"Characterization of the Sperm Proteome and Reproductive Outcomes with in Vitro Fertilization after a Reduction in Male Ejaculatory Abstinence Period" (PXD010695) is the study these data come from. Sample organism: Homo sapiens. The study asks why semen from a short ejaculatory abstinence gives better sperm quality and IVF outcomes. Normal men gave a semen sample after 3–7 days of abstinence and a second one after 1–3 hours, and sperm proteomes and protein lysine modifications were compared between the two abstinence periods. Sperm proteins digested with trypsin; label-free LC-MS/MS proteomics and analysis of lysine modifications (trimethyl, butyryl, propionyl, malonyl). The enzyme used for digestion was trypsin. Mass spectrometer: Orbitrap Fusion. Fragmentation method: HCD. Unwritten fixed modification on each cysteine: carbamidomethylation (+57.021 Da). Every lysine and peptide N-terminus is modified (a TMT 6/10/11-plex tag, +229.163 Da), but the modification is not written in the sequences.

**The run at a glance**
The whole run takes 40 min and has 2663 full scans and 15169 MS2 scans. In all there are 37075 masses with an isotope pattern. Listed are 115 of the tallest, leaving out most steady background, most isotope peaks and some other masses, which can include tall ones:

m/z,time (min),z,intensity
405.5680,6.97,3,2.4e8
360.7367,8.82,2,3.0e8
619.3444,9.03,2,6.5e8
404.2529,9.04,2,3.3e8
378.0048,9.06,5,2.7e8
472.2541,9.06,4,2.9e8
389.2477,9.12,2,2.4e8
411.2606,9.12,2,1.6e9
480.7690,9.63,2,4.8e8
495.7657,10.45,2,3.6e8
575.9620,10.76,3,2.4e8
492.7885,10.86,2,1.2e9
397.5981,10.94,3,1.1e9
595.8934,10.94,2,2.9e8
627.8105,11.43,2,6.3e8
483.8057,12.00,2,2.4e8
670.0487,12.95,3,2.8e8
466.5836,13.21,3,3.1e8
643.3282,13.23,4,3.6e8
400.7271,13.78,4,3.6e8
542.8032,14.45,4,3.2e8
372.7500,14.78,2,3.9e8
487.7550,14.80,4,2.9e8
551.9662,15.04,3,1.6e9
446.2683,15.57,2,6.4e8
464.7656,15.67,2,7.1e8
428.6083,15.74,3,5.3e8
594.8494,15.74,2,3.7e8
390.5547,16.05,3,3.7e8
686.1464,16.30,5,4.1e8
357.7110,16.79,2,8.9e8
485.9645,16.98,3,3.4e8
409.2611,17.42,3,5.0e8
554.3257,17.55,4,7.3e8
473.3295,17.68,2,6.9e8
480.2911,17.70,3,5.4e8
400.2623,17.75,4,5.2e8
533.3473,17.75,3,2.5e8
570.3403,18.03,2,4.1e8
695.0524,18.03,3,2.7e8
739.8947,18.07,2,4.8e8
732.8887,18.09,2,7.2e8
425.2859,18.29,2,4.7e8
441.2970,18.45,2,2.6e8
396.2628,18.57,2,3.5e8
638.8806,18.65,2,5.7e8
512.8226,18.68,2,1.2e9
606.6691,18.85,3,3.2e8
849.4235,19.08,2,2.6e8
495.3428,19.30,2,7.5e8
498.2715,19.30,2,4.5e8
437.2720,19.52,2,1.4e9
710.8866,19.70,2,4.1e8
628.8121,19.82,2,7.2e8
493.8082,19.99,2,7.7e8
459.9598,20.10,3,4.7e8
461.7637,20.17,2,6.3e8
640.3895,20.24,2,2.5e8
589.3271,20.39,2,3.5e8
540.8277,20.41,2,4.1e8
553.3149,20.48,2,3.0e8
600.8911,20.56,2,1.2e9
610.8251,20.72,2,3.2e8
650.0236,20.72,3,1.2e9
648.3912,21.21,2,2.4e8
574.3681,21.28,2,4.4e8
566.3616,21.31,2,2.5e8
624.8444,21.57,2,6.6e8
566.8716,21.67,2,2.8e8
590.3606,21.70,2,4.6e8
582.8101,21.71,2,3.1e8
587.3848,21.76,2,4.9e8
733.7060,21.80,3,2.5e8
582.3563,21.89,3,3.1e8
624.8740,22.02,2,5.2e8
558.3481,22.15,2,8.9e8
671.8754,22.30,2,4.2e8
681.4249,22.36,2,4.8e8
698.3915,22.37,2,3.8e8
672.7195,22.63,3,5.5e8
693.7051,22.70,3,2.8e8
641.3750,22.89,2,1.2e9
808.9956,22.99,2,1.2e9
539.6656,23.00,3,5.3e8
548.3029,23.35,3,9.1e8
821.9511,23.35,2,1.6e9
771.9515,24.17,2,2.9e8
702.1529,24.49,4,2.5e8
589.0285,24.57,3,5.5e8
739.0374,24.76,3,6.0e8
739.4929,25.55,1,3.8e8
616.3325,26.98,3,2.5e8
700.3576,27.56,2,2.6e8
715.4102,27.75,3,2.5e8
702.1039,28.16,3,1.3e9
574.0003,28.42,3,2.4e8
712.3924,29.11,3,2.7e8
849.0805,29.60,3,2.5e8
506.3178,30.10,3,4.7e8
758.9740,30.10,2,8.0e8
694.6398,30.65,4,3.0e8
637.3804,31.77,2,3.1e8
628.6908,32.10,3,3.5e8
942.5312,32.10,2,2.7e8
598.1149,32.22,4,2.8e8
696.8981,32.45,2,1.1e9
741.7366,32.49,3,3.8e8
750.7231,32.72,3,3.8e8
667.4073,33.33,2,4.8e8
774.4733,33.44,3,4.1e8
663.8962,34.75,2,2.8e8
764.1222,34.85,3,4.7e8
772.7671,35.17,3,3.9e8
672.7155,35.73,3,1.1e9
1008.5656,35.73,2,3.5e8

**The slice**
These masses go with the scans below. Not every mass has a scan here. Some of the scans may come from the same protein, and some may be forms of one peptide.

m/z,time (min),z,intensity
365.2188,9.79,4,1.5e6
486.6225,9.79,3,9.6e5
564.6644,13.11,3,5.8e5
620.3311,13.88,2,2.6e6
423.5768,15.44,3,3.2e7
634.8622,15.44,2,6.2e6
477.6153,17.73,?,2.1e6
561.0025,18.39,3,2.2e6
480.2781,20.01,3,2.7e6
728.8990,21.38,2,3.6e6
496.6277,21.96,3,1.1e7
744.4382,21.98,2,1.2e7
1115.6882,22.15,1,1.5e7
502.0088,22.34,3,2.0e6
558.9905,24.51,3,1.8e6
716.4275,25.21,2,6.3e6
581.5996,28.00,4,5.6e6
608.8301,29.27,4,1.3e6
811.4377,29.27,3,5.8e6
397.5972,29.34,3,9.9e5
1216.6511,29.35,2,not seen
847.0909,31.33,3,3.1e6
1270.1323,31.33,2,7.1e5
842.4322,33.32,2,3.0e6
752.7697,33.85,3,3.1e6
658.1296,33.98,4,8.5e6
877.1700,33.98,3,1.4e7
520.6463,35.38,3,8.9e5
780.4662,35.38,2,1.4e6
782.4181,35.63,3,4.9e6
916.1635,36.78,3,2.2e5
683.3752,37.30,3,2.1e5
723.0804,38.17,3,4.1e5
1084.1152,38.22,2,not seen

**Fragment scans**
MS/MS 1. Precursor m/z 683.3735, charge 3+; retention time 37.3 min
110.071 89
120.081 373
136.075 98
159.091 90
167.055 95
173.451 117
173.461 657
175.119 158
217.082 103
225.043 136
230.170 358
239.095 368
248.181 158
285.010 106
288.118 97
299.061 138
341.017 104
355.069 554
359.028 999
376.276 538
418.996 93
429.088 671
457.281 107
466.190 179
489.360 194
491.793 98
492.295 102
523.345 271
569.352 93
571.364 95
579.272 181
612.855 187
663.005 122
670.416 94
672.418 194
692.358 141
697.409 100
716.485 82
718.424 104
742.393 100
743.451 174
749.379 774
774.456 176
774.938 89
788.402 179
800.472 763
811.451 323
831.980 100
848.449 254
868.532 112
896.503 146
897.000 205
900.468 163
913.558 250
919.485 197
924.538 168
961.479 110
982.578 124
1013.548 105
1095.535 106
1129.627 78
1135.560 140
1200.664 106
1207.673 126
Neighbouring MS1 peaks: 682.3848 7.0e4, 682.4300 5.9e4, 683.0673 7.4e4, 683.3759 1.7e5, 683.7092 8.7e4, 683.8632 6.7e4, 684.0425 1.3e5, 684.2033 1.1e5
Hits: {"IIDTAGLSEAVGLLMCR": "confident"}
Protein: E3 ubiquitin-protein ligase TRIM32 (TRIM32, Q13049)
What each peak is: [(175.119, "y1"), (466.190, "y3"), (579.272, "y4"), (692.358, "y5"), (749.379, "y6"), (848.449, "y7"), (919.485, "y8"), (1135.560, "y10"), (571.364, "b3"), (672.418, "b4"), (743.451, "b5"), (800.472, "b6"), (913.558, "b7"), (1129.627, "b9"), (1200.664, "b10"), (982.578, "b8-H2O"), (288.118, "int(DTA)"), (230.170, "whole tag")]

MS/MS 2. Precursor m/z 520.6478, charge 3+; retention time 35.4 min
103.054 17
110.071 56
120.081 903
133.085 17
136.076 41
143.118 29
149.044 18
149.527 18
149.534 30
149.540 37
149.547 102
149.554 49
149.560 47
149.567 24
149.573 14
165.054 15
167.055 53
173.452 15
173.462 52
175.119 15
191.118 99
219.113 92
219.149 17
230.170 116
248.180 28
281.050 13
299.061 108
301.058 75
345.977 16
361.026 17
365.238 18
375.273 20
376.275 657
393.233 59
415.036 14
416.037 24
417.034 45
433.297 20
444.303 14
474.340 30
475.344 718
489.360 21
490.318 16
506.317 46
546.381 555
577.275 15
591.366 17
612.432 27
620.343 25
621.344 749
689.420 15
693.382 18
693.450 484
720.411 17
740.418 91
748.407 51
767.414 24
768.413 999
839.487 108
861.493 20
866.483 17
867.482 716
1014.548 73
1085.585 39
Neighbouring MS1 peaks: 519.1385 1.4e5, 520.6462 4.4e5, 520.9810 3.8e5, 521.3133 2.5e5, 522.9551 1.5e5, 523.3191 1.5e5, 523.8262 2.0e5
Hits: {"YLDFVFAVK": "confident"}
Protein: Lysosome-associated membrane glycoprotein 2 (LAMP2, P13473)
What each peak is: [(376.275, "y1"), (475.344, "y2"), (546.381, "y3"), (693.450, "y4"), (393.233, "b1"), (506.317, "b2"), (621.344, "b3"), (768.413, "b4"), (867.482, "b5"), (1014.548, "b6"), (1085.585, "b7"), (365.238, "a1"), (740.418, "a4"), (839.487, "a5"), (191.118, "int(FA-CO)"), (219.113, "int(FA)"), (120.081, "immonium F"), (136.076, "immonium Y"), (230.170, "whole tag")]

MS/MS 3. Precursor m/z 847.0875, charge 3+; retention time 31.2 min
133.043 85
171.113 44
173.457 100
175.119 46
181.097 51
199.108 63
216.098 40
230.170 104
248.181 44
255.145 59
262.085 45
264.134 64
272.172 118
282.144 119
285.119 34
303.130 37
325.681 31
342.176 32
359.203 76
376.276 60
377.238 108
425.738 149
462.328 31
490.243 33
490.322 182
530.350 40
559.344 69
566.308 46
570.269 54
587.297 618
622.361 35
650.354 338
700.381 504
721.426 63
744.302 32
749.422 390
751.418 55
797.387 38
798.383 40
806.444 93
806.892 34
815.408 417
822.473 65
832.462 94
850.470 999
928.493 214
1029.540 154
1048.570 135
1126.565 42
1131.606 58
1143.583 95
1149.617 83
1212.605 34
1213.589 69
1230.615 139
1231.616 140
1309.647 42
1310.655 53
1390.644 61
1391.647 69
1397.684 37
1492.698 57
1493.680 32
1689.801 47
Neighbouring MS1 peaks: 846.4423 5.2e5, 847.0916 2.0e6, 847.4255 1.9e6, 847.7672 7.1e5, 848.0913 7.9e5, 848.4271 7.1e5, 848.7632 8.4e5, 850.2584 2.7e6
Hits: {"FICVTPTTCSNTIDLPMSPR": "confident"}
Protein: Signal transducer and activator of transcription 3 (STAT3, P40763)
What each peak is: [(175.119, "y1"), (272.172, "y2"), (359.203, "y3"), (490.243, "y4"), (587.297, "y5"), (700.381, "y6"), (815.408, "y7"), (928.493, "y8"), (1029.540, "y9"), (1143.583, "y10"), (1230.615, "y11"), (1390.644, "y12"), (1689.801, "y15"), (377.238, "b1"), (490.322, "b2"), (650.354, "b3"), (749.422, "b4"), (850.470, "b5"), (1048.570, "b7"), (1149.617, "b8"), (1309.647, "b9"), (255.145, "y2-NH3"), (342.176, "y3-NH3"), (570.269, "y5-NH3"), (798.383, "y7-NH3"), (1126.565, "y10-NH3"), (1212.605, "y11-H2O"), (1213.589, "y11-NH3"), (832.462, "b5-H2O"), (1131.606, "b8-H2O"), (462.328, "a2"), (622.361, "a3"), (721.426, "a4"), (822.473, "a5"), (171.113, "int(TP-CO)"), (181.097, "int(TP-H2O)"), (199.108, "int(TP)"), (216.098, "int(NT)"), (262.085, "int(TC)"), (285.119, "int(SNT-H2O)"), (303.130, "int(SNT)"), (133.043, "immonium C(cam)"), (230.170, "whole tag"), (1231.616, "y11 iso1"), (1310.655, "b9 iso1"), (1391.647, "y12 iso1")]

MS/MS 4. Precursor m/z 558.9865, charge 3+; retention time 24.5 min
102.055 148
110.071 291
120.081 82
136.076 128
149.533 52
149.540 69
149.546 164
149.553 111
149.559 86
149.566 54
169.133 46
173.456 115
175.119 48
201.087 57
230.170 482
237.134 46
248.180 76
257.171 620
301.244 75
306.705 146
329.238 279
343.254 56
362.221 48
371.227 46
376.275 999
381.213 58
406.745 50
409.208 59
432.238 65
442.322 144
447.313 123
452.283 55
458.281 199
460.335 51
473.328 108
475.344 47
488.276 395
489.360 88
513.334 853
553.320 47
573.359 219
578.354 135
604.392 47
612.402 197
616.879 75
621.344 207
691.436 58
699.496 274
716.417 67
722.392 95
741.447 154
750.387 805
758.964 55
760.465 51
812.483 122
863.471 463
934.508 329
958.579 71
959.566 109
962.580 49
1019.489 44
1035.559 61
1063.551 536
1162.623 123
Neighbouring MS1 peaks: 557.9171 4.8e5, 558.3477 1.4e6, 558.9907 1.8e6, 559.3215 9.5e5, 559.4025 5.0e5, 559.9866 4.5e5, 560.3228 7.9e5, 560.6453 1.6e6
Hits: {"LDYELAEVHK": "confident"}
Protein: Cilia- and flagella-associated protein 91 (CFAP91, Q7Z4T9)
What each peak is: [(376.275, "y1"), (513.334, "y2"), (257.171, "y2++"), (612.402, "y3"), (306.705, "y3++"), (741.447, "y4"), (371.227, "y4++"), (812.483, "y5"), (406.745, "y5++"), (343.254, "b1"), (458.281, "b2"), (621.344, "b3"), (750.387, "b4"), (863.471, "b5"), (934.508, "b6"), (1063.551, "b7"), (1162.623, "b8"), (362.221, "y4-H2O++"), (722.392, "a4"), (1035.559, "a7"), (201.087, "int(AE)"), (237.134, "int(VH)"), (102.055, "immonium E"), (110.071, "immonium H"), (136.076, "immonium Y"), (230.170, "whole tag")]

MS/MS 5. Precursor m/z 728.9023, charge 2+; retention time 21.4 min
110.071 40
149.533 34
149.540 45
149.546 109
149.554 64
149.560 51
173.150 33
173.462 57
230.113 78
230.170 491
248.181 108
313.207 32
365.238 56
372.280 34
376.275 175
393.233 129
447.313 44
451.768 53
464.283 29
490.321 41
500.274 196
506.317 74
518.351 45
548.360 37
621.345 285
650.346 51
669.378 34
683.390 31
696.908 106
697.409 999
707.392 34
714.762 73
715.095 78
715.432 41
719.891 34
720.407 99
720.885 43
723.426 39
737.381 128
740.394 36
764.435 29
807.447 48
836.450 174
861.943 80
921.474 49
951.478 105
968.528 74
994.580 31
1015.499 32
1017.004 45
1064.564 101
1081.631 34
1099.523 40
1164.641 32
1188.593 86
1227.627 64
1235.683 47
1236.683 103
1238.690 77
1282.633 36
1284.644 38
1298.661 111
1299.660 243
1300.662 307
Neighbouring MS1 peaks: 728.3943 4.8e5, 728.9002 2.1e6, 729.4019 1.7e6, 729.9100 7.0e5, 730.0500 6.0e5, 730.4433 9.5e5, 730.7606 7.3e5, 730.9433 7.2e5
Hits: {"YLDVSCNK": "fairly confident"}
Protein: Leucine-rich repeat-containing protein 34 (LRRC34, Q8IZ02)
What each peak is: [(376.275, "y1"), (490.321, "y2"), (650.346, "y3"), (737.381, "y4"), (836.450, "y5"), (951.478, "y6"), (1064.564, "y7"), (393.233, "b1"), (506.317, "b2"), (621.345, "b3"), (720.407, "b4"), (807.447, "b5"), (365.238, "a1"), (719.891, "prec-H2O++"), (230.170, "whole tag")]

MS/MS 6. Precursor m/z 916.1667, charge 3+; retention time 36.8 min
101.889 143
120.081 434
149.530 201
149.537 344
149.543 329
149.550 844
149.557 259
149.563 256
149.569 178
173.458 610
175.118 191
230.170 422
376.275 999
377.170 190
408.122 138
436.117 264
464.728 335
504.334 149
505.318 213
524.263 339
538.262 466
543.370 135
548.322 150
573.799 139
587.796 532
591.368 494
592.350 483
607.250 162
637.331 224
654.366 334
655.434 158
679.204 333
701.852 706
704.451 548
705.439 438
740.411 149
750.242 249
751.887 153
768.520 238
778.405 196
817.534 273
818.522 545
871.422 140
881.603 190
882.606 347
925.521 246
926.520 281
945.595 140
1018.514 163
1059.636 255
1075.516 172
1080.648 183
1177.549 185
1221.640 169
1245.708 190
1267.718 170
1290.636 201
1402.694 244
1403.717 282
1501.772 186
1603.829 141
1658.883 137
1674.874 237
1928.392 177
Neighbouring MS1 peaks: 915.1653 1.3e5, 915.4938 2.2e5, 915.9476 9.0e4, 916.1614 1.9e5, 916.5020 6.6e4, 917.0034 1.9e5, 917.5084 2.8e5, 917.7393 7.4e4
Hits: {"NQHFDGFVVEVWNQLLSQK": "confident"}
Protein: Chitinase domain-containing protein 1 (CHID1, Q9BWS9)
What each peak is: [(376.275, "y1"), (504.334, "y2"), (591.368, "y3"), (704.451, "y4"), (817.534, "y5"), (945.595, "y6"), (1059.636, "y7"), (1245.708, "y8"), (871.422, "b5"), (464.728, "b6++"), (1075.516, "b7"), (538.262, "b7++"), (587.796, "b8++"), (637.331, "b9++"), (1402.694, "b10"), (701.852, "b10++"), (1501.772, "b11"), (120.081, "immonium F"), (230.170, "whole tag")]

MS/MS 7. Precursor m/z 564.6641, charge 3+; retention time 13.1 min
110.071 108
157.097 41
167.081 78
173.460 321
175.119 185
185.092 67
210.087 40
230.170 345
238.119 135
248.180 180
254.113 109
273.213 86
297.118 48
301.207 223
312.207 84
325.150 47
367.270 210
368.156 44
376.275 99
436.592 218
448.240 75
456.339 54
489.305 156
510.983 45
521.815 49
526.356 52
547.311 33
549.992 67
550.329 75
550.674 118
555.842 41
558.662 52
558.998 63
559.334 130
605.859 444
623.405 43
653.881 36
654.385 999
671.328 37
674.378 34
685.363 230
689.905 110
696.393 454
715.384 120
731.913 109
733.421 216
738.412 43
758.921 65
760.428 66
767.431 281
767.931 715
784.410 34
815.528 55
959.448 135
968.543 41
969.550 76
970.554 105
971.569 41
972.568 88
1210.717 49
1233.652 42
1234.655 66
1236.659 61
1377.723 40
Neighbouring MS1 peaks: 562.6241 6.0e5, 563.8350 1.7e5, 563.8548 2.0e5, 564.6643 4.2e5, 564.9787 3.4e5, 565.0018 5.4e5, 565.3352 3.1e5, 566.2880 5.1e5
Hits: {"APTTDEDKK": "tentative"}
Protein: Eukaryotic translation initiation factor 3 subunit C-like protein (EIF3CL, B5ME19) (or a close relative), if the peptide is right
What each peak is: [(376.275, "y1"), (367.270, "y2++"), (489.305, "y4++"), (696.393, "y8++"), (301.207, "b1"), (715.384, "b5"), (959.448, "b7"), (273.213, "a1"), (558.662, "prec-H2O+++"), (230.170, "whole tag"), (558.998, "prec-H2O+++ iso1")]

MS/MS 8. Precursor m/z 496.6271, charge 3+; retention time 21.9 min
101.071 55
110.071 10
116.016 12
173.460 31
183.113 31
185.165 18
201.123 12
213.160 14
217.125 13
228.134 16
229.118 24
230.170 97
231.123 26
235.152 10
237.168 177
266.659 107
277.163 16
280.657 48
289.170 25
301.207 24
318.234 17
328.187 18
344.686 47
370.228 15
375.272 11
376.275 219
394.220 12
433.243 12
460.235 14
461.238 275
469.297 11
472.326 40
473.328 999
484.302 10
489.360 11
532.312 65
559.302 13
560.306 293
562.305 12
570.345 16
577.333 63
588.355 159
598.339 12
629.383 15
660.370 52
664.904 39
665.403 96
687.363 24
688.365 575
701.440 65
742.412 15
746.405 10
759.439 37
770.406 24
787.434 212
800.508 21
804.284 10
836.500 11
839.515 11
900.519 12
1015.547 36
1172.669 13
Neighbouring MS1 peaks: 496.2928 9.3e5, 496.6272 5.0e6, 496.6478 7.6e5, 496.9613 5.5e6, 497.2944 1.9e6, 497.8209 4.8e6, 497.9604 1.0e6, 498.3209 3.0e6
Hits: {"ACVQVLDPK": "confident"}
Protein: Chitinase domain-containing protein 1 (CHID1, Q9BWS9)
What each peak is: [(376.275, "y1"), (473.328, "y2"), (237.168, "y2++"), (588.355, "y3"), (701.440, "y4"), (800.508, "y5"), (301.207, "b1"), (461.238, "b2"), (560.306, "b3"), (688.365, "b4"), (787.434, "b5"), (900.519, "b6"), (1015.547, "b7"), (570.345, "y3-H2O"), (770.406, "b5-NH3"), (433.243, "a2"), (532.312, "a3"), (660.370, "a4"), (759.439, "a5"), (185.165, "int(VL-CO)"), (201.123, "int(LD-CO)"), (213.160, "int(VL)"), (228.134, "int(VQ)"), (229.118, "int(LD)"), (328.187, "int(VLD)"), (101.071, "immonium Q"), (230.170, "whole tag")]

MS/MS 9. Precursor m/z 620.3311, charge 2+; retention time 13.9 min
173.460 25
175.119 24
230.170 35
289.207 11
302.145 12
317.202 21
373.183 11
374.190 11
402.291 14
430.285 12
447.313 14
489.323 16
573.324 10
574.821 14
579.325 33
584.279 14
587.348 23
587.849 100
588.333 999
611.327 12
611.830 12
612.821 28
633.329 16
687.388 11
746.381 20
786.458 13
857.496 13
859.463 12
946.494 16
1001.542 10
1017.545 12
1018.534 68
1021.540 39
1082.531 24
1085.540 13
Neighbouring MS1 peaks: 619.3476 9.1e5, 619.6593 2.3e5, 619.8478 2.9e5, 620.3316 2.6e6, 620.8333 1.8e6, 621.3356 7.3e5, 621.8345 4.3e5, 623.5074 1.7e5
Hits: {"SISM[+15.9949]SVAGSR": "fairly confident"}
Protein: Keratin, type II cytoskeletal 4 (KRT4, P19013) (or a close relative), a common contaminant
What each peak is: [(175.119, "y1"), (317.202, "b1"), (430.285, "b2"), (302.145, "y3-NH3"), (373.183, "y4-NH3"), (746.381, "y8-CH4SO"), (859.463, "y9-CH4SO"), (687.388, "b5-CH4SO"), (786.458, "b6-CH4SO"), (857.496, "b7-CH4SO"), (1001.542, "b9-CH4SO"), (289.207, "a1"), (402.291, "a2"), (489.323, "a3"), (588.333, "prec-CH4SO++"), (611.327, "prec-H2O++"), (611.830, "prec-NH3++"), (230.170, "whole tag")]

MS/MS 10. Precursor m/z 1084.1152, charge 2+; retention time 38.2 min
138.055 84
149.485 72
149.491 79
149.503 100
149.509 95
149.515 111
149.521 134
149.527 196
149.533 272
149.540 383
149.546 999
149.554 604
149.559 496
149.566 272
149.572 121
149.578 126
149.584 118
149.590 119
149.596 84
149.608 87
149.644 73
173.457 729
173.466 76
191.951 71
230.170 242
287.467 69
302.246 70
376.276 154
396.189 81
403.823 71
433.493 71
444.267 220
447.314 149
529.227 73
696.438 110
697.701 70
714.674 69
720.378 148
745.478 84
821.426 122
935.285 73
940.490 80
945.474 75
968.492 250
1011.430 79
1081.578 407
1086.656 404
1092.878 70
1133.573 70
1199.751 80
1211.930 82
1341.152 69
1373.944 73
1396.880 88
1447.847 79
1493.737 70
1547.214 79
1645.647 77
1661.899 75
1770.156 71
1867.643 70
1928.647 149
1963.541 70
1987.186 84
Hits: {"VDFETFLPMLQAVAK": "confident"}
Protein: Myosin light chain 6B (MYL6B, P14649)
What each peak is: [(376.276, "y1"), (447.314, "y2"), (745.478, "y5"), (1086.656, "y8"), (1199.751, "y9"), (1447.847, "y11"), (444.267, "b2"), (720.378, "b4"), (821.426, "b5"), (968.492, "b6"), (1081.578, "b7"), (230.170, "whole tag")]

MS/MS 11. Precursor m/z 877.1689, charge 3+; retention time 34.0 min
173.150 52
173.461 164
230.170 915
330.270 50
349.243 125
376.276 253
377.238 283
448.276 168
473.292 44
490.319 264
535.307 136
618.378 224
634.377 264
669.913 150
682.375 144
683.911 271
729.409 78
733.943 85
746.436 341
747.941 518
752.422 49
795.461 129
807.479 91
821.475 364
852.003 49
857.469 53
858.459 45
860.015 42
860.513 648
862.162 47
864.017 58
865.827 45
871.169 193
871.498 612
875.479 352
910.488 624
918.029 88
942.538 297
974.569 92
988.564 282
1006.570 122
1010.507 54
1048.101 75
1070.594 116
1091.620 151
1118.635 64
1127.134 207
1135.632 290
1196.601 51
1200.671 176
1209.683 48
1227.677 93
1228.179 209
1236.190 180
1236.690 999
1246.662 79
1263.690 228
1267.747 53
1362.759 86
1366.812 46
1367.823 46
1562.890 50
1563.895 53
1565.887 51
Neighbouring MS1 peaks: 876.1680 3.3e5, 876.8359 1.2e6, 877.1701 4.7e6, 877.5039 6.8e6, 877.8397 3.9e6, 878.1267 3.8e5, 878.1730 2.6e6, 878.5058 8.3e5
Hits: {"FASFIDKVQFLEQQNK": "confident"}
Protein: Keratin, type II cytoskeletal 4 (KRT4, P19013) (or a close relative), a common contaminant
What each peak is: [(376.276, "y1"), (490.319, "y2"), (618.378, "y3"), (746.436, "y4"), (875.479, "y5"), (988.564, "y6"), (1135.632, "y7"), (1263.690, "y8"), (1362.759, "y9"), (860.513, "y10++"), (918.029, "y11++"), (974.569, "y12++"), (1048.101, "y13++"), (1091.620, "y14++"), (1127.134, "y15++"), (377.238, "b1"), (448.276, "b2"), (535.307, "b3"), (682.375, "b4"), (795.461, "b5"), (910.488, "b6"), (1267.747, "b7"), (634.377, "b7++"), (1366.812, "b8"), (683.911, "b8++"), (747.941, "b9++"), (821.475, "b10++"), (942.538, "b12++"), (1006.570, "b13++"), (1070.594, "b14++"), (473.292, "y2-NH3"), (729.409, "y4-NH3"), (857.469, "y5-H2O"), (858.459, "y5-NH3"), (1246.662, "y8-NH3"), (852.003, "y10-NH3++"), (349.243, "a1"), (871.169, "prec-H2O+++"), (871.498, "prec-NH3+++"), (230.170, "whole tag"), (1367.823, "b8 iso1")]

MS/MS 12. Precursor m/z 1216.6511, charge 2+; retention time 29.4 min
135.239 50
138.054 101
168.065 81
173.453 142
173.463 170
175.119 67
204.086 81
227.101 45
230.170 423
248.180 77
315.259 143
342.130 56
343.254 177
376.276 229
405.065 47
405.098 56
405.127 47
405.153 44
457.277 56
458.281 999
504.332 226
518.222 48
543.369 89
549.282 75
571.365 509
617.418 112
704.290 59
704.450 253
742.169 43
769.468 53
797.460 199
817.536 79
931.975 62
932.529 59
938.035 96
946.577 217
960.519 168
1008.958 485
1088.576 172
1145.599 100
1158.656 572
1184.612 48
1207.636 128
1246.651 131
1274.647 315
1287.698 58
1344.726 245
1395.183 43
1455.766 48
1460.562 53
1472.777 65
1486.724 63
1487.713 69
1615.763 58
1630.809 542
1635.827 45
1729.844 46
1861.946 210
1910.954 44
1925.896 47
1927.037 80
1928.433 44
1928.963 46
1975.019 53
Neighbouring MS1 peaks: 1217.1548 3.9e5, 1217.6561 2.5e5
Hits: {"IDLPEYQGEPDEISIQK": "confident"}
Protein: Inosine triphosphate pyrophosphatase (ITPA, Q9BY32)
What each peak is: [(376.276, "y1"), (504.332, "y2"), (617.418, "y3"), (704.450, "y4"), (817.536, "y5"), (946.577, "y6"), (1158.656, "y8"), (1287.698, "y9"), (1344.726, "y10"), (1472.777, "y11"), (1635.827, "y12"), (1861.946, "y14"), (1975.019, "y15"), (343.254, "b1"), (458.281, "b2"), (571.365, "b3"), (797.460, "b5"), (960.519, "b6"), (1088.576, "b7"), (1145.599, "b8"), (1274.647, "b9"), (1486.724, "b11"), (1615.763, "b12"), (1928.963, "b15"), (1910.954, "b15-H2O"), (315.259, "a1"), (543.369, "a3"), (769.468, "a5"), (932.529, "a6"), (1246.651, "a9"), (1207.636, "prec-H2O++"), (227.101, "int(PE)"), (342.130, "int(EPD)"), (518.222, "int(PEYQ)"), (704.290, "int(PEYQGE)"), (230.170, "whole tag")]

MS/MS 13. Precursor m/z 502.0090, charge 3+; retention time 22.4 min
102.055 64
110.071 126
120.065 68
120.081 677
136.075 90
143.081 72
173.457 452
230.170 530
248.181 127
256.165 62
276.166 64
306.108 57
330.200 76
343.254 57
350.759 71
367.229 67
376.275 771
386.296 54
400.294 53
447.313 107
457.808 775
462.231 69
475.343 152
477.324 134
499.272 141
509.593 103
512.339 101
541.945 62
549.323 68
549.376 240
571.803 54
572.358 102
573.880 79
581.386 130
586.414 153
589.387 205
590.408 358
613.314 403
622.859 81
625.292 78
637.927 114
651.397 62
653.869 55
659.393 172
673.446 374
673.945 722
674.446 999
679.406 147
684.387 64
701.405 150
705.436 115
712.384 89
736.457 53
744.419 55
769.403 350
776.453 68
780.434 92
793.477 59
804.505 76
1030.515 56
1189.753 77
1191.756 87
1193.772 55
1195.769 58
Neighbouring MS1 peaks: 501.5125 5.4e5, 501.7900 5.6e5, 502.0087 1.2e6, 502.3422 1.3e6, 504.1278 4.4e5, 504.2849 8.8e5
Hits: {"LKVDLTK": "confident"}
Protein: Kinesin-like protein KIF2C (KIF2C, Q99661)
What each peak is: [(376.275, "y1"), (477.324, "y2"), (590.408, "y3"), (705.436, "y4"), (804.505, "y5"), (581.386, "y6++"), (343.254, "b1"), (350.759, "b2++"), (400.294, "b3++"), (457.808, "b4++"), (572.358, "int(KVD)"), (230.170, "whole tag")]

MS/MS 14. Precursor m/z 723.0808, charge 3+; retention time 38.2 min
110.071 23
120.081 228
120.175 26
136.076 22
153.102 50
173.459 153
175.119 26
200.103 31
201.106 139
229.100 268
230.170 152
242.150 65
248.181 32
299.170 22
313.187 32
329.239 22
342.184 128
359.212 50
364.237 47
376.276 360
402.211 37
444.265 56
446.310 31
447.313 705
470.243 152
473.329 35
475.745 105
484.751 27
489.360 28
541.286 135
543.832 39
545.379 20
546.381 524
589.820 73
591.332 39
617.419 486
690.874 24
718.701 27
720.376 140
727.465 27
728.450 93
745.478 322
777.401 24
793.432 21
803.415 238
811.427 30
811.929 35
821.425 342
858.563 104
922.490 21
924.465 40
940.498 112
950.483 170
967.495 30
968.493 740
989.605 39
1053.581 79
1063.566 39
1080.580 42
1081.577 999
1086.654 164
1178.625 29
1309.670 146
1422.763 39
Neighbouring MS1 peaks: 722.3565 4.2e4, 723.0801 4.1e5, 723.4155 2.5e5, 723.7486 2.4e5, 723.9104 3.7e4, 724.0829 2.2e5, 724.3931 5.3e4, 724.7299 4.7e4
Same neutral mass as scan 10, at another charge and at about the same time. Shared peaks include that scan's b4, b5, b6, b7, y1, y2, y5 and y8.
Hits: {"VDFETFLPMLQAVAK": "confident"}
Protein: Myosin light chain 6B (MYL6B, P14649)
What each peak is: [(376.276, "y1"), (447.313, "y2"), (546.381, "y3"), (617.419, "y4"), (745.478, "y5"), (858.563, "y6"), (989.605, "y7"), (1086.654, "y8"), (543.832, "y8++"), (329.239, "b1"), (444.265, "b2"), (591.332, "b3"), (720.376, "b4"), (821.425, "b5"), (968.493, "b6"), (1081.577, "b7"), (1178.625, "b8"), (1309.670, "b9"), (1422.763, "b10"), (728.450, "y5-NH3"), (803.415, "b5-H2O"), (950.483, "b6-H2O"), (1063.566, "b7-H2O"), (793.432, "a5"), (940.498, "a6"), (1053.581, "a7"), (200.103, "int(QA)"), (201.106, "int(PM-CO)"), (229.100, "int(PM)"), (242.150, "int(LQ)"), (299.170, "int(QAV)"), (313.187, "int(LQA)"), (342.184, "int(LPM)"), (470.243, "int(PMLQ)"), (120.081, "immonium F"), (230.170, "whole tag")]

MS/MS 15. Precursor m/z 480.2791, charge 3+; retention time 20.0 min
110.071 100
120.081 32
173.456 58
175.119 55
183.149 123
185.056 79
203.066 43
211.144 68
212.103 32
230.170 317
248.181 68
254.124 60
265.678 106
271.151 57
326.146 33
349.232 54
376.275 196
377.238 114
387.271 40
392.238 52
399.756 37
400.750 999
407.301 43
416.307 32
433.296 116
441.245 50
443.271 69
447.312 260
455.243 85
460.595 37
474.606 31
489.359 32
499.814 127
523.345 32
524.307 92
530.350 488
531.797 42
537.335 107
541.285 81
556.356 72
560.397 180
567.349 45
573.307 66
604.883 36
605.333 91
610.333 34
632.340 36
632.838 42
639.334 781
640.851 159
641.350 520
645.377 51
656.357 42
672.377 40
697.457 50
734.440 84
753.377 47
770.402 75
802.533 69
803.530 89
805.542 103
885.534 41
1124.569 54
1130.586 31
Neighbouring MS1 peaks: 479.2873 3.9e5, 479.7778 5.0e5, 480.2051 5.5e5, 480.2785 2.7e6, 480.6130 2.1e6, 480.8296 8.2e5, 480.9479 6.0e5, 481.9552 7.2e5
Hits: {"FFDNRPGK": "confident"}
Protein: 2'-5'-oligoadenylate synthase 2 (OAS2, P29728)
What each peak is: [(376.275, "y1"), (433.296, "y2"), (530.350, "y3"), (265.678, "y3++"), (400.750, "y5++"), (531.797, "y7++"), (377.238, "b1"), (524.307, "b2"), (639.334, "b3"), (753.377, "b4"), (455.243, "b5++"), (392.238, "y5-NH3++"), (474.606, "prec-NH3+++"), (271.151, "int(NR)"), (120.081, "immonium F"), (230.170, "whole tag")]

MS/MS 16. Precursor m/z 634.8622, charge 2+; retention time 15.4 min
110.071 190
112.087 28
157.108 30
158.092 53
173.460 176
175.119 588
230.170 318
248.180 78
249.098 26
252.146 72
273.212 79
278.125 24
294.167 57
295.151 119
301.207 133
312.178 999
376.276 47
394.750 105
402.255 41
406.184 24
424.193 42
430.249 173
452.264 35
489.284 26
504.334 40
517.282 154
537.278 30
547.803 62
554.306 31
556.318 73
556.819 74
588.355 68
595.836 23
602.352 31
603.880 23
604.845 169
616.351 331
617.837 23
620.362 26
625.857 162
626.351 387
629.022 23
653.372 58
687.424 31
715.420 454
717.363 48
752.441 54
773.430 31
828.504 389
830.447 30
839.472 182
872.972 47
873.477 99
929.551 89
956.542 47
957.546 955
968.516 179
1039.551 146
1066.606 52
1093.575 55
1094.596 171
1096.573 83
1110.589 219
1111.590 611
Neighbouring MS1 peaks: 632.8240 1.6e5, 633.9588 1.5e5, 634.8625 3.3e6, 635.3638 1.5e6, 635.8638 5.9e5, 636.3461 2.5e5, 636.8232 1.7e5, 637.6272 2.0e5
Hits: {"AESVVLEHR": "confident"}
Protein: Chitinase domain-containing protein 1 (CHID1, Q9BWS9)
What each peak is: [(175.119, "y1"), (312.178, "y2"), (554.306, "y4"), (653.372, "y5"), (752.441, "y6"), (839.472, "y7"), (968.516, "y8"), (301.207, "b1"), (430.249, "b2"), (517.282, "b3"), (616.351, "b4"), (715.420, "b5"), (828.504, "b6"), (957.546, "b7"), (1094.596, "b8"), (547.803, "b8++"), (157.108, "y1-H2O"), (158.092, "y1-NH3"), (294.167, "y2-H2O"), (295.151, "y2-NH3"), (424.193, "y3-NH3"), (537.278, "y4-NH3"), (273.212, "a1"), (402.255, "a2"), (489.284, "a3"), (588.355, "a4"), (687.424, "a5"), (929.551, "a7"), (1066.606, "a8"), (625.857, "prec-H2O++"), (626.351, "prec-NH3++"), (110.071, "immonium H"), (112.087, "immonium R-NH3"), (230.170, "whole tag")]

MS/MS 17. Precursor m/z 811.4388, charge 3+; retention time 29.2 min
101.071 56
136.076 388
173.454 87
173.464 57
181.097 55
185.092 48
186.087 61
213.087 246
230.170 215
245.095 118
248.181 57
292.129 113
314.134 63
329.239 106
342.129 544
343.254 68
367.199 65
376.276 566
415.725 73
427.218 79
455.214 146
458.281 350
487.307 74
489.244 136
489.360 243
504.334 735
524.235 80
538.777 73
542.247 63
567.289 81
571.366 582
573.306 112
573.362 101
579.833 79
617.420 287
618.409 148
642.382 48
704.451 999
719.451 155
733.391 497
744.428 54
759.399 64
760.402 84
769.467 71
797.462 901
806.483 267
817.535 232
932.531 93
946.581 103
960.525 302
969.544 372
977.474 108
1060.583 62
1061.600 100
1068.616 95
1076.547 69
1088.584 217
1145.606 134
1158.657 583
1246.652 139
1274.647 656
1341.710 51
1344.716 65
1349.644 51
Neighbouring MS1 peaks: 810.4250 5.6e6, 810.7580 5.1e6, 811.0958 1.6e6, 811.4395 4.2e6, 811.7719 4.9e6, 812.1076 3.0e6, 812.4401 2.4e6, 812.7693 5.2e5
The same neutral mass as scan 12, at another charge and at about the same time. Shared peaks include scan 12's y1, y2, y3, y4, y5, y6, y8 and y10.
Hits: {"IDLPEYQGEPDEISIQK": "confident"}
Protein: Inosine triphosphate pyrophosphatase (ITPA, Q9BY32)
What each peak is: [(376.276, "y1"), (504.334, "y2"), (617.420, "y3"), (704.451, "y4"), (817.535, "y5"), (946.581, "y6"), (1061.600, "y7"), (1158.657, "y8"), (579.833, "y8++"), (1344.716, "y10"), (343.254, "b1"), (458.281, "b2"), (571.366, "b3"), (797.462, "b5"), (960.525, "b6"), (1088.584, "b7"), (1145.606, "b8"), (1274.647, "b9"), (487.307, "y2-NH3"), (769.467, "a5"), (932.531, "a6"), (1060.583, "a7"), (1246.652, "a9"), (185.092, "int(PD-CO)"), (186.087, "int(QG)"), (213.087, "int(PD)"), (292.129, "int(YQ)"), (342.129, "int(EPD)"), (455.214, "int(DLPE)"), (542.247, "int(PDEIS)"), (101.071, "immonium Q"), (136.076, "immonium Y"), (230.170, "whole tag")]

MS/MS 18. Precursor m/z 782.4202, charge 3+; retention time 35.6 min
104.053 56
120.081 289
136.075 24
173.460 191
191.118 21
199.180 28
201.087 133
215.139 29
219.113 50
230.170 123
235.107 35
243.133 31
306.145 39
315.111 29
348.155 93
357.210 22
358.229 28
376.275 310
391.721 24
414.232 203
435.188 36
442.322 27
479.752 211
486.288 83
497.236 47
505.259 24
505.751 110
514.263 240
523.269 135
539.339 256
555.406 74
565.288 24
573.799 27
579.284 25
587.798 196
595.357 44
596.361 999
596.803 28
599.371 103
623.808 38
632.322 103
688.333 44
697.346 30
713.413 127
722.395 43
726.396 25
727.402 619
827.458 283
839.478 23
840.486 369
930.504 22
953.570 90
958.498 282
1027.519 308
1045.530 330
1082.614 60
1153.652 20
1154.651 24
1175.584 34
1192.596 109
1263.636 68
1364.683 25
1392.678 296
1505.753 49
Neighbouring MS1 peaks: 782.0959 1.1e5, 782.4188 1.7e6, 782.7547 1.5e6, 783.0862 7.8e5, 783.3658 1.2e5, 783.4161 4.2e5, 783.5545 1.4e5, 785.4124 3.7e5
Hits: {"QQLNNMSFAEIIMGYK": "confident"}
Protein: Signal transducer and activator of transcription 3 (STAT3, P40763)
What each peak is: [(376.275, "y1"), (539.339, "y2"), (596.361, "y3"), (727.402, "y4"), (840.486, "y5"), (953.570, "y6"), (1082.614, "y7"), (1153.652, "y8"), (358.229, "b1"), (486.288, "b2"), (599.371, "b3"), (713.413, "b4"), (827.458, "b5"), (958.498, "b6"), (1045.530, "b7"), (1192.596, "b8"), (1263.636, "b9"), (1392.678, "b10"), (1505.753, "b11"), (1027.519, "b7-H2O"), (930.504, "a6"), (1364.683, "a10"), (191.118, "int(FA-CO)"), (201.087, "int(AE)"), (215.139, "int(EI-CO)"), (219.113, "int(FA)"), (235.107, "int(SF)"), (243.133, "int(EI)"), (306.145, "int(SFA)"), (348.155, "int(FAE)"), (435.188, "int(SFAE)"), (104.053, "immonium M"), (120.081, "immonium F"), (136.075, "immonium Y"), (230.170, "whole tag"), (1154.651, "y8 iso1")]

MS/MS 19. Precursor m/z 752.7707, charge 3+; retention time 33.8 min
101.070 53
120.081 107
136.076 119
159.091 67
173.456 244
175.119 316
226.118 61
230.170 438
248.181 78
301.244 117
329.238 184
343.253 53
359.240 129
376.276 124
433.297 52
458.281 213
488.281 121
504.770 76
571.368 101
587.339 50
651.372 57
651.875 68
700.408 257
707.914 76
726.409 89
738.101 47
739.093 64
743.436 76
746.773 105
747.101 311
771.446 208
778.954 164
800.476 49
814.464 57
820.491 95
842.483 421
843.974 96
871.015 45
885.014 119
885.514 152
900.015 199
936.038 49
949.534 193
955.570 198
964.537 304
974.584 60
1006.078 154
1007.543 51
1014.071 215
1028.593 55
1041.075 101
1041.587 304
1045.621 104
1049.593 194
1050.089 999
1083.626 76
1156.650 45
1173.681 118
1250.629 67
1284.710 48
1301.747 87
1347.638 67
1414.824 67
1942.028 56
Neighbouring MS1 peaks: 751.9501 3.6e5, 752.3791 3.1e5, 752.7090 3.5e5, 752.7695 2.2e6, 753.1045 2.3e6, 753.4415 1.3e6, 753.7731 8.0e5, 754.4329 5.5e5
Hits: {"VELEAALQQAKEELAR": "confident"}
Protein: Keratin, type II cytoskeletal 4 (KRT4, P19013) (or a close relative), a common contaminant
What each peak is: [(175.119, "y1"), (359.240, "y3"), (488.281, "y4"), (974.584, "y6"), (1045.621, "y7"), (1173.681, "y8"), (587.339, "y8++"), (1301.747, "y9"), (651.372, "y9++"), (1414.824, "y10"), (707.914, "y10++"), (743.436, "y11++"), (778.954, "y12++"), (900.015, "y14++"), (964.537, "y15++"), (329.238, "b1"), (458.281, "b2"), (571.368, "b3"), (700.408, "b4"), (771.446, "b5"), (842.483, "b6"), (955.570, "b7"), (1083.626, "b8"), (820.491, "b11++"), (885.014, "b12++"), (949.534, "b13++"), (1006.078, "b14++"), (1041.587, "b15++"), (1028.593, "y7-NH3"), (1156.650, "y8-NH3"), (1284.710, "y9-NH3"), (301.244, "a1"), (746.773, "prec-H2O+++"), (747.101, "prec-NH3+++"), (101.070, "immonium Q"), (230.170, "whole tag"), (651.875, "y9++ iso1"), (885.514, "b12++ iso1")]

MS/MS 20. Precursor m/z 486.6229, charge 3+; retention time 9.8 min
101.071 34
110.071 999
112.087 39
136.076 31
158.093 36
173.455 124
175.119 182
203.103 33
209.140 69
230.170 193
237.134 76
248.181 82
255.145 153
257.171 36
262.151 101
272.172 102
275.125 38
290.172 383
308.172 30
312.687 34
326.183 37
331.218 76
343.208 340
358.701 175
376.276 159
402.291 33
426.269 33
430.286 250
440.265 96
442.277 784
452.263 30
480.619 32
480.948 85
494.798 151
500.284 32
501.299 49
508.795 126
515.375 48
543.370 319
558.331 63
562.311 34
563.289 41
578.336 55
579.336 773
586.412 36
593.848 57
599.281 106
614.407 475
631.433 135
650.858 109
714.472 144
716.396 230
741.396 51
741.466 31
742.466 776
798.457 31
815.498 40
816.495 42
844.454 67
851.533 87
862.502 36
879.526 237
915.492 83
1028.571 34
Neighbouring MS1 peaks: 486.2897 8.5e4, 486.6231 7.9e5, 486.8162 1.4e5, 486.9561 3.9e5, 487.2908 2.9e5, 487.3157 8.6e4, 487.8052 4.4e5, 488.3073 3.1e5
Hits: {"TVIAQHHVAPR": "confident"}
Protein: F-box only protein 50 (NCCRP1, Q6ZVX7)
What each peak is: [(175.119, "y1"), (272.172, "y2"), (343.208, "y3"), (442.277, "y4"), (579.336, "y5"), (290.172, "y5++"), (716.396, "y6"), (358.701, "y6++"), (844.454, "y7"), (915.492, "y8"), (1028.571, "y9"), (331.218, "b1"), (430.286, "b2"), (543.370, "b3"), (614.407, "b4"), (742.466, "b5"), (879.526, "b6"), (440.265, "b6++"), (508.795, "b7++"), (558.331, "b8++"), (593.848, "b9++"), (158.093, "y1-NH3"), (255.145, "y2-NH3"), (326.183, "y3-NH3"), (562.311, "y5-NH3"), (862.502, "b6-NH3"), (500.284, "b7-NH3++"), (402.291, "a2"), (515.375, "a3"), (586.412, "a4"), (714.472, "a5"), (851.533, "a6"), (480.619, "prec-H2O+++"), (480.948, "prec-NH3+++"), (209.140, "int(HV-CO)"), (237.134, "int(HV)"), (275.125, "int(HH)"), (308.172, "int(HVA)"), (101.071, "immonium Q"), (110.071, "immonium H"), (112.087, "immonium R-NH3"), (230.170, "whole tag")]

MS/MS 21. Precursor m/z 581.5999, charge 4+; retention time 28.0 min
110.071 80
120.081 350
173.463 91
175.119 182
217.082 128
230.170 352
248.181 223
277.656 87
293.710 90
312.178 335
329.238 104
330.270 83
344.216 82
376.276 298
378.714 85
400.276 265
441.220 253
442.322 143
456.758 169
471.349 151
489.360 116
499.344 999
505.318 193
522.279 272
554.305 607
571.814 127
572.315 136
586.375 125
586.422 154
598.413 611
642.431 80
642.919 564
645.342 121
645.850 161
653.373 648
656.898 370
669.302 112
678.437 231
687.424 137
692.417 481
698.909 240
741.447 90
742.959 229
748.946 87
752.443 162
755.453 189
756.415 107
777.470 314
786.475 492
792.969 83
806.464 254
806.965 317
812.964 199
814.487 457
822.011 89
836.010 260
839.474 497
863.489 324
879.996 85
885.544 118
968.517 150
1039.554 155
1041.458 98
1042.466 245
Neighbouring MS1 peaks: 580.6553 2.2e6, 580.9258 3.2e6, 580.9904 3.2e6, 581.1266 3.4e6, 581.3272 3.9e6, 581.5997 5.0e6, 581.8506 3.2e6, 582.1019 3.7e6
Compared with scan 16, the neutral mass is about 1054.66 Da heavier. Recurring here: that scan's y1, y2, y4, y5, y6, y7 and y8.
Hits: {"GLVVTDLKAESVVLEHR": "confident"}
Protein: Chitinase domain-containing protein 1 (CHID1, Q9BWS9)
What each peak is: [(175.119, "y1"), (312.178, "y2"), (441.220, "y3"), (554.305, "y4"), (277.656, "y4++"), (653.373, "y5"), (752.443, "y6"), (839.474, "y7"), (968.517, "y8"), (1039.554, "y9"), (698.909, "y10++"), (755.453, "y11++"), (812.964, "y12++"), (863.489, "y13++"), (400.276, "b2"), (499.344, "b3"), (598.413, "b4"), (814.487, "b6"), (642.919, "b8++"), (678.437, "b9++"), (742.959, "b10++"), (786.475, "b11++"), (836.010, "b12++"), (885.544, "b13++"), (777.470, "b11-H2O++"), (471.349, "a3"), (217.082, "int(TD)"), (586.375, "int(DLK)"), (687.424, "int(TDLK)"), (110.071, "immonium H"), (230.170, "whole tag")]

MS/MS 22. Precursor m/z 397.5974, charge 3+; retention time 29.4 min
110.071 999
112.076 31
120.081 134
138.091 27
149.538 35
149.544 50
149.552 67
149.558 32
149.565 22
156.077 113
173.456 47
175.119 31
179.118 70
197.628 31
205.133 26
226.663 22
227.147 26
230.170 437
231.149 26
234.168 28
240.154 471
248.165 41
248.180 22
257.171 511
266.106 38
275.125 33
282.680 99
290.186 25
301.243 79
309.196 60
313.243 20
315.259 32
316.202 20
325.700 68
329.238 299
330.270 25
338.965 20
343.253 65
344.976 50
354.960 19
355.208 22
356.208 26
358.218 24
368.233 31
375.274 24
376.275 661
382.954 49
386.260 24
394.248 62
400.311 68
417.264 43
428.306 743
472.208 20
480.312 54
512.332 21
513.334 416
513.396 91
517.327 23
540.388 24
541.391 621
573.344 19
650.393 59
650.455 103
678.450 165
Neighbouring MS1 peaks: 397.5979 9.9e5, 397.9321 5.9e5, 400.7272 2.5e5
Hits: unassigned

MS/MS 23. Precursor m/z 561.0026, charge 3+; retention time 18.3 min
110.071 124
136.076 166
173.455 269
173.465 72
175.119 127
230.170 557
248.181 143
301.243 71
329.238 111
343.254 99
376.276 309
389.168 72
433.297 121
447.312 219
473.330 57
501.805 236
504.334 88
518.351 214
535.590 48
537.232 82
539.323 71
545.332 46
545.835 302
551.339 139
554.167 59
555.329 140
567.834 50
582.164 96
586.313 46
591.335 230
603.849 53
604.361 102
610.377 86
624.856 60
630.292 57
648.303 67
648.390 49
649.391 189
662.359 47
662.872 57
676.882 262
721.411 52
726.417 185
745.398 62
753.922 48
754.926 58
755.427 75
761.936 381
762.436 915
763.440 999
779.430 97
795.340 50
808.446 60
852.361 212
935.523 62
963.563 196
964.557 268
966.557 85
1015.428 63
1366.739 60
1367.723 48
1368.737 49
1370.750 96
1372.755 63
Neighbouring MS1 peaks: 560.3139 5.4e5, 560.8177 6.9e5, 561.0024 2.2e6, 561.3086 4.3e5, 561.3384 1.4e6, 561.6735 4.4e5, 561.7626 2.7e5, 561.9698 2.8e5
Hits: {"VFDKEGNGK": "confident"}
Protein: Myosin light chain 6B (MYL6B, P14649)
What each peak is: [(376.276, "y1"), (433.297, "y2"), (604.361, "y4"), (545.835, "y6++"), (676.882, "y8++"), (329.238, "b1"), (591.335, "b3"), (539.323, "b5++"), (567.834, "b6++"), (624.856, "b7++"), (301.243, "a1"), (555.329, "prec-NH3+++"), (230.170, "whole tag")]

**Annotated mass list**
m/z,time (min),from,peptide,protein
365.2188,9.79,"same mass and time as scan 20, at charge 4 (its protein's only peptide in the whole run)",TVIAQHHVAPR,NCCRP1 (rests on one peptide)
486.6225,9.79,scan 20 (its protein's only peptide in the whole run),TVIAQHHVAPR,NCCRP1 (rests on one peptide)
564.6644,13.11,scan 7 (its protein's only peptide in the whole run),APTTDEDKK (only a guess),"EIF3CL (or a close relative), if the peptide is right (rests on one peptide)"
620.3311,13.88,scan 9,SISM[+15.9949]SVAGSR,"KRT4 (or a close relative), a contaminant"
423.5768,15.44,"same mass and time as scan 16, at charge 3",AESVVLEHR,CHID1
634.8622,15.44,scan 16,AESVVLEHR,CHID1
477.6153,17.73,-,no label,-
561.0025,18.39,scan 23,VFDKEGNGK,MYL6B
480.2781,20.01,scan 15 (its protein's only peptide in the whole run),FFDNRPGK,OAS2 (rests on one peptide)
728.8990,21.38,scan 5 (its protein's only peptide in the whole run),YLDVSCNK,LRRC34 (rests on one peptide)
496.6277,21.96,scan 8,ACVQVLDPK,CHID1
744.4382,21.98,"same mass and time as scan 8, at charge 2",ACVQVLDPK,CHID1
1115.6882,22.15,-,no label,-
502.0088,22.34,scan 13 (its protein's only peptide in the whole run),LKVDLTK,KIF2C (rests on one peptide)
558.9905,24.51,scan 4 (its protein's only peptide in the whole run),LDYELAEVHK,CFAP91 (rests on one peptide)
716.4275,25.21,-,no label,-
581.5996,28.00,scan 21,GLVVTDLKAESVVLEHR,CHID1
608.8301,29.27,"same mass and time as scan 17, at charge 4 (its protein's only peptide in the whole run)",IDLPEYQGEPDEISIQK,ITPA (rests on one peptide)
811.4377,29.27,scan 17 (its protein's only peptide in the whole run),IDLPEYQGEPDEISIQK,ITPA (rests on one peptide)
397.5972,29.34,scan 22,no label,-
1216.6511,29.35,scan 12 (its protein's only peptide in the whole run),IDLPEYQGEPDEISIQK,ITPA (rests on one peptide)
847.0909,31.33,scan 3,FICVTPTTCSNTIDLPMSPR,STAT3
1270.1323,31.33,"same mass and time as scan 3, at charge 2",FICVTPTTCSNTIDLPMSPR,STAT3
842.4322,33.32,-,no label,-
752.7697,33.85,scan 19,VELEAALQQAKEELAR,"KRT4 (or a close relative), a contaminant"
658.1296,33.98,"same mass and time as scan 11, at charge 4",FASFIDKVQFLEQQNK,"KRT4 (or a close relative), a contaminant"
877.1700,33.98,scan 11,FASFIDKVQFLEQQNK,"KRT4 (or a close relative), a contaminant"
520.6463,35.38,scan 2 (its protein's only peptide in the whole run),YLDFVFAVK,LAMP2 (rests on one peptide)
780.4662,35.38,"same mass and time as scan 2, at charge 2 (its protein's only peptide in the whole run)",YLDFVFAVK,LAMP2 (rests on one peptide)
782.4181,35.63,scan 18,QQLNNMSFAEIIMGYK,STAT3
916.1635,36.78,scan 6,NQHFDGFVVEVWNQLLSQK,CHID1
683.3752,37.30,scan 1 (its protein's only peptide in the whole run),IIDTAGLSEAVGLLMCR,TRIM32 (rests on one peptide)
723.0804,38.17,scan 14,VDFETFLPMLQAVAK,MYL6B
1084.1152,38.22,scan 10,VDFETFLPMLQAVAK,MYL6B

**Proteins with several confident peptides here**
- Scans 3 and 18: 2 peptides of Signal transducer and activator of transcription 3 (STAT3, P40763). These scans cover residues 643-658 and 710-729 of its 770 residues.
- Scans 6, 8, 16 and 21: 4 peptides of Chitinase domain-containing protein 1 (CHID1, Q9BWS9). These scans cover residues 49-65, 183-201 and 280-288 of its 393 residues.
- Scans 9, 11 and 19: 3 peptides of Keratin, type II cytoskeletal 4 (KRT4, P19013), a common contaminant. These scans cover residues 60-69, 148-163 and 402-417 of its 520 residues.
- Scans 10, 14 and 23: 2 peptides of Myosin light chain 6B (MYL6B, P14649). These scans cover residues 122-136 and 152-160 of its 208 residues.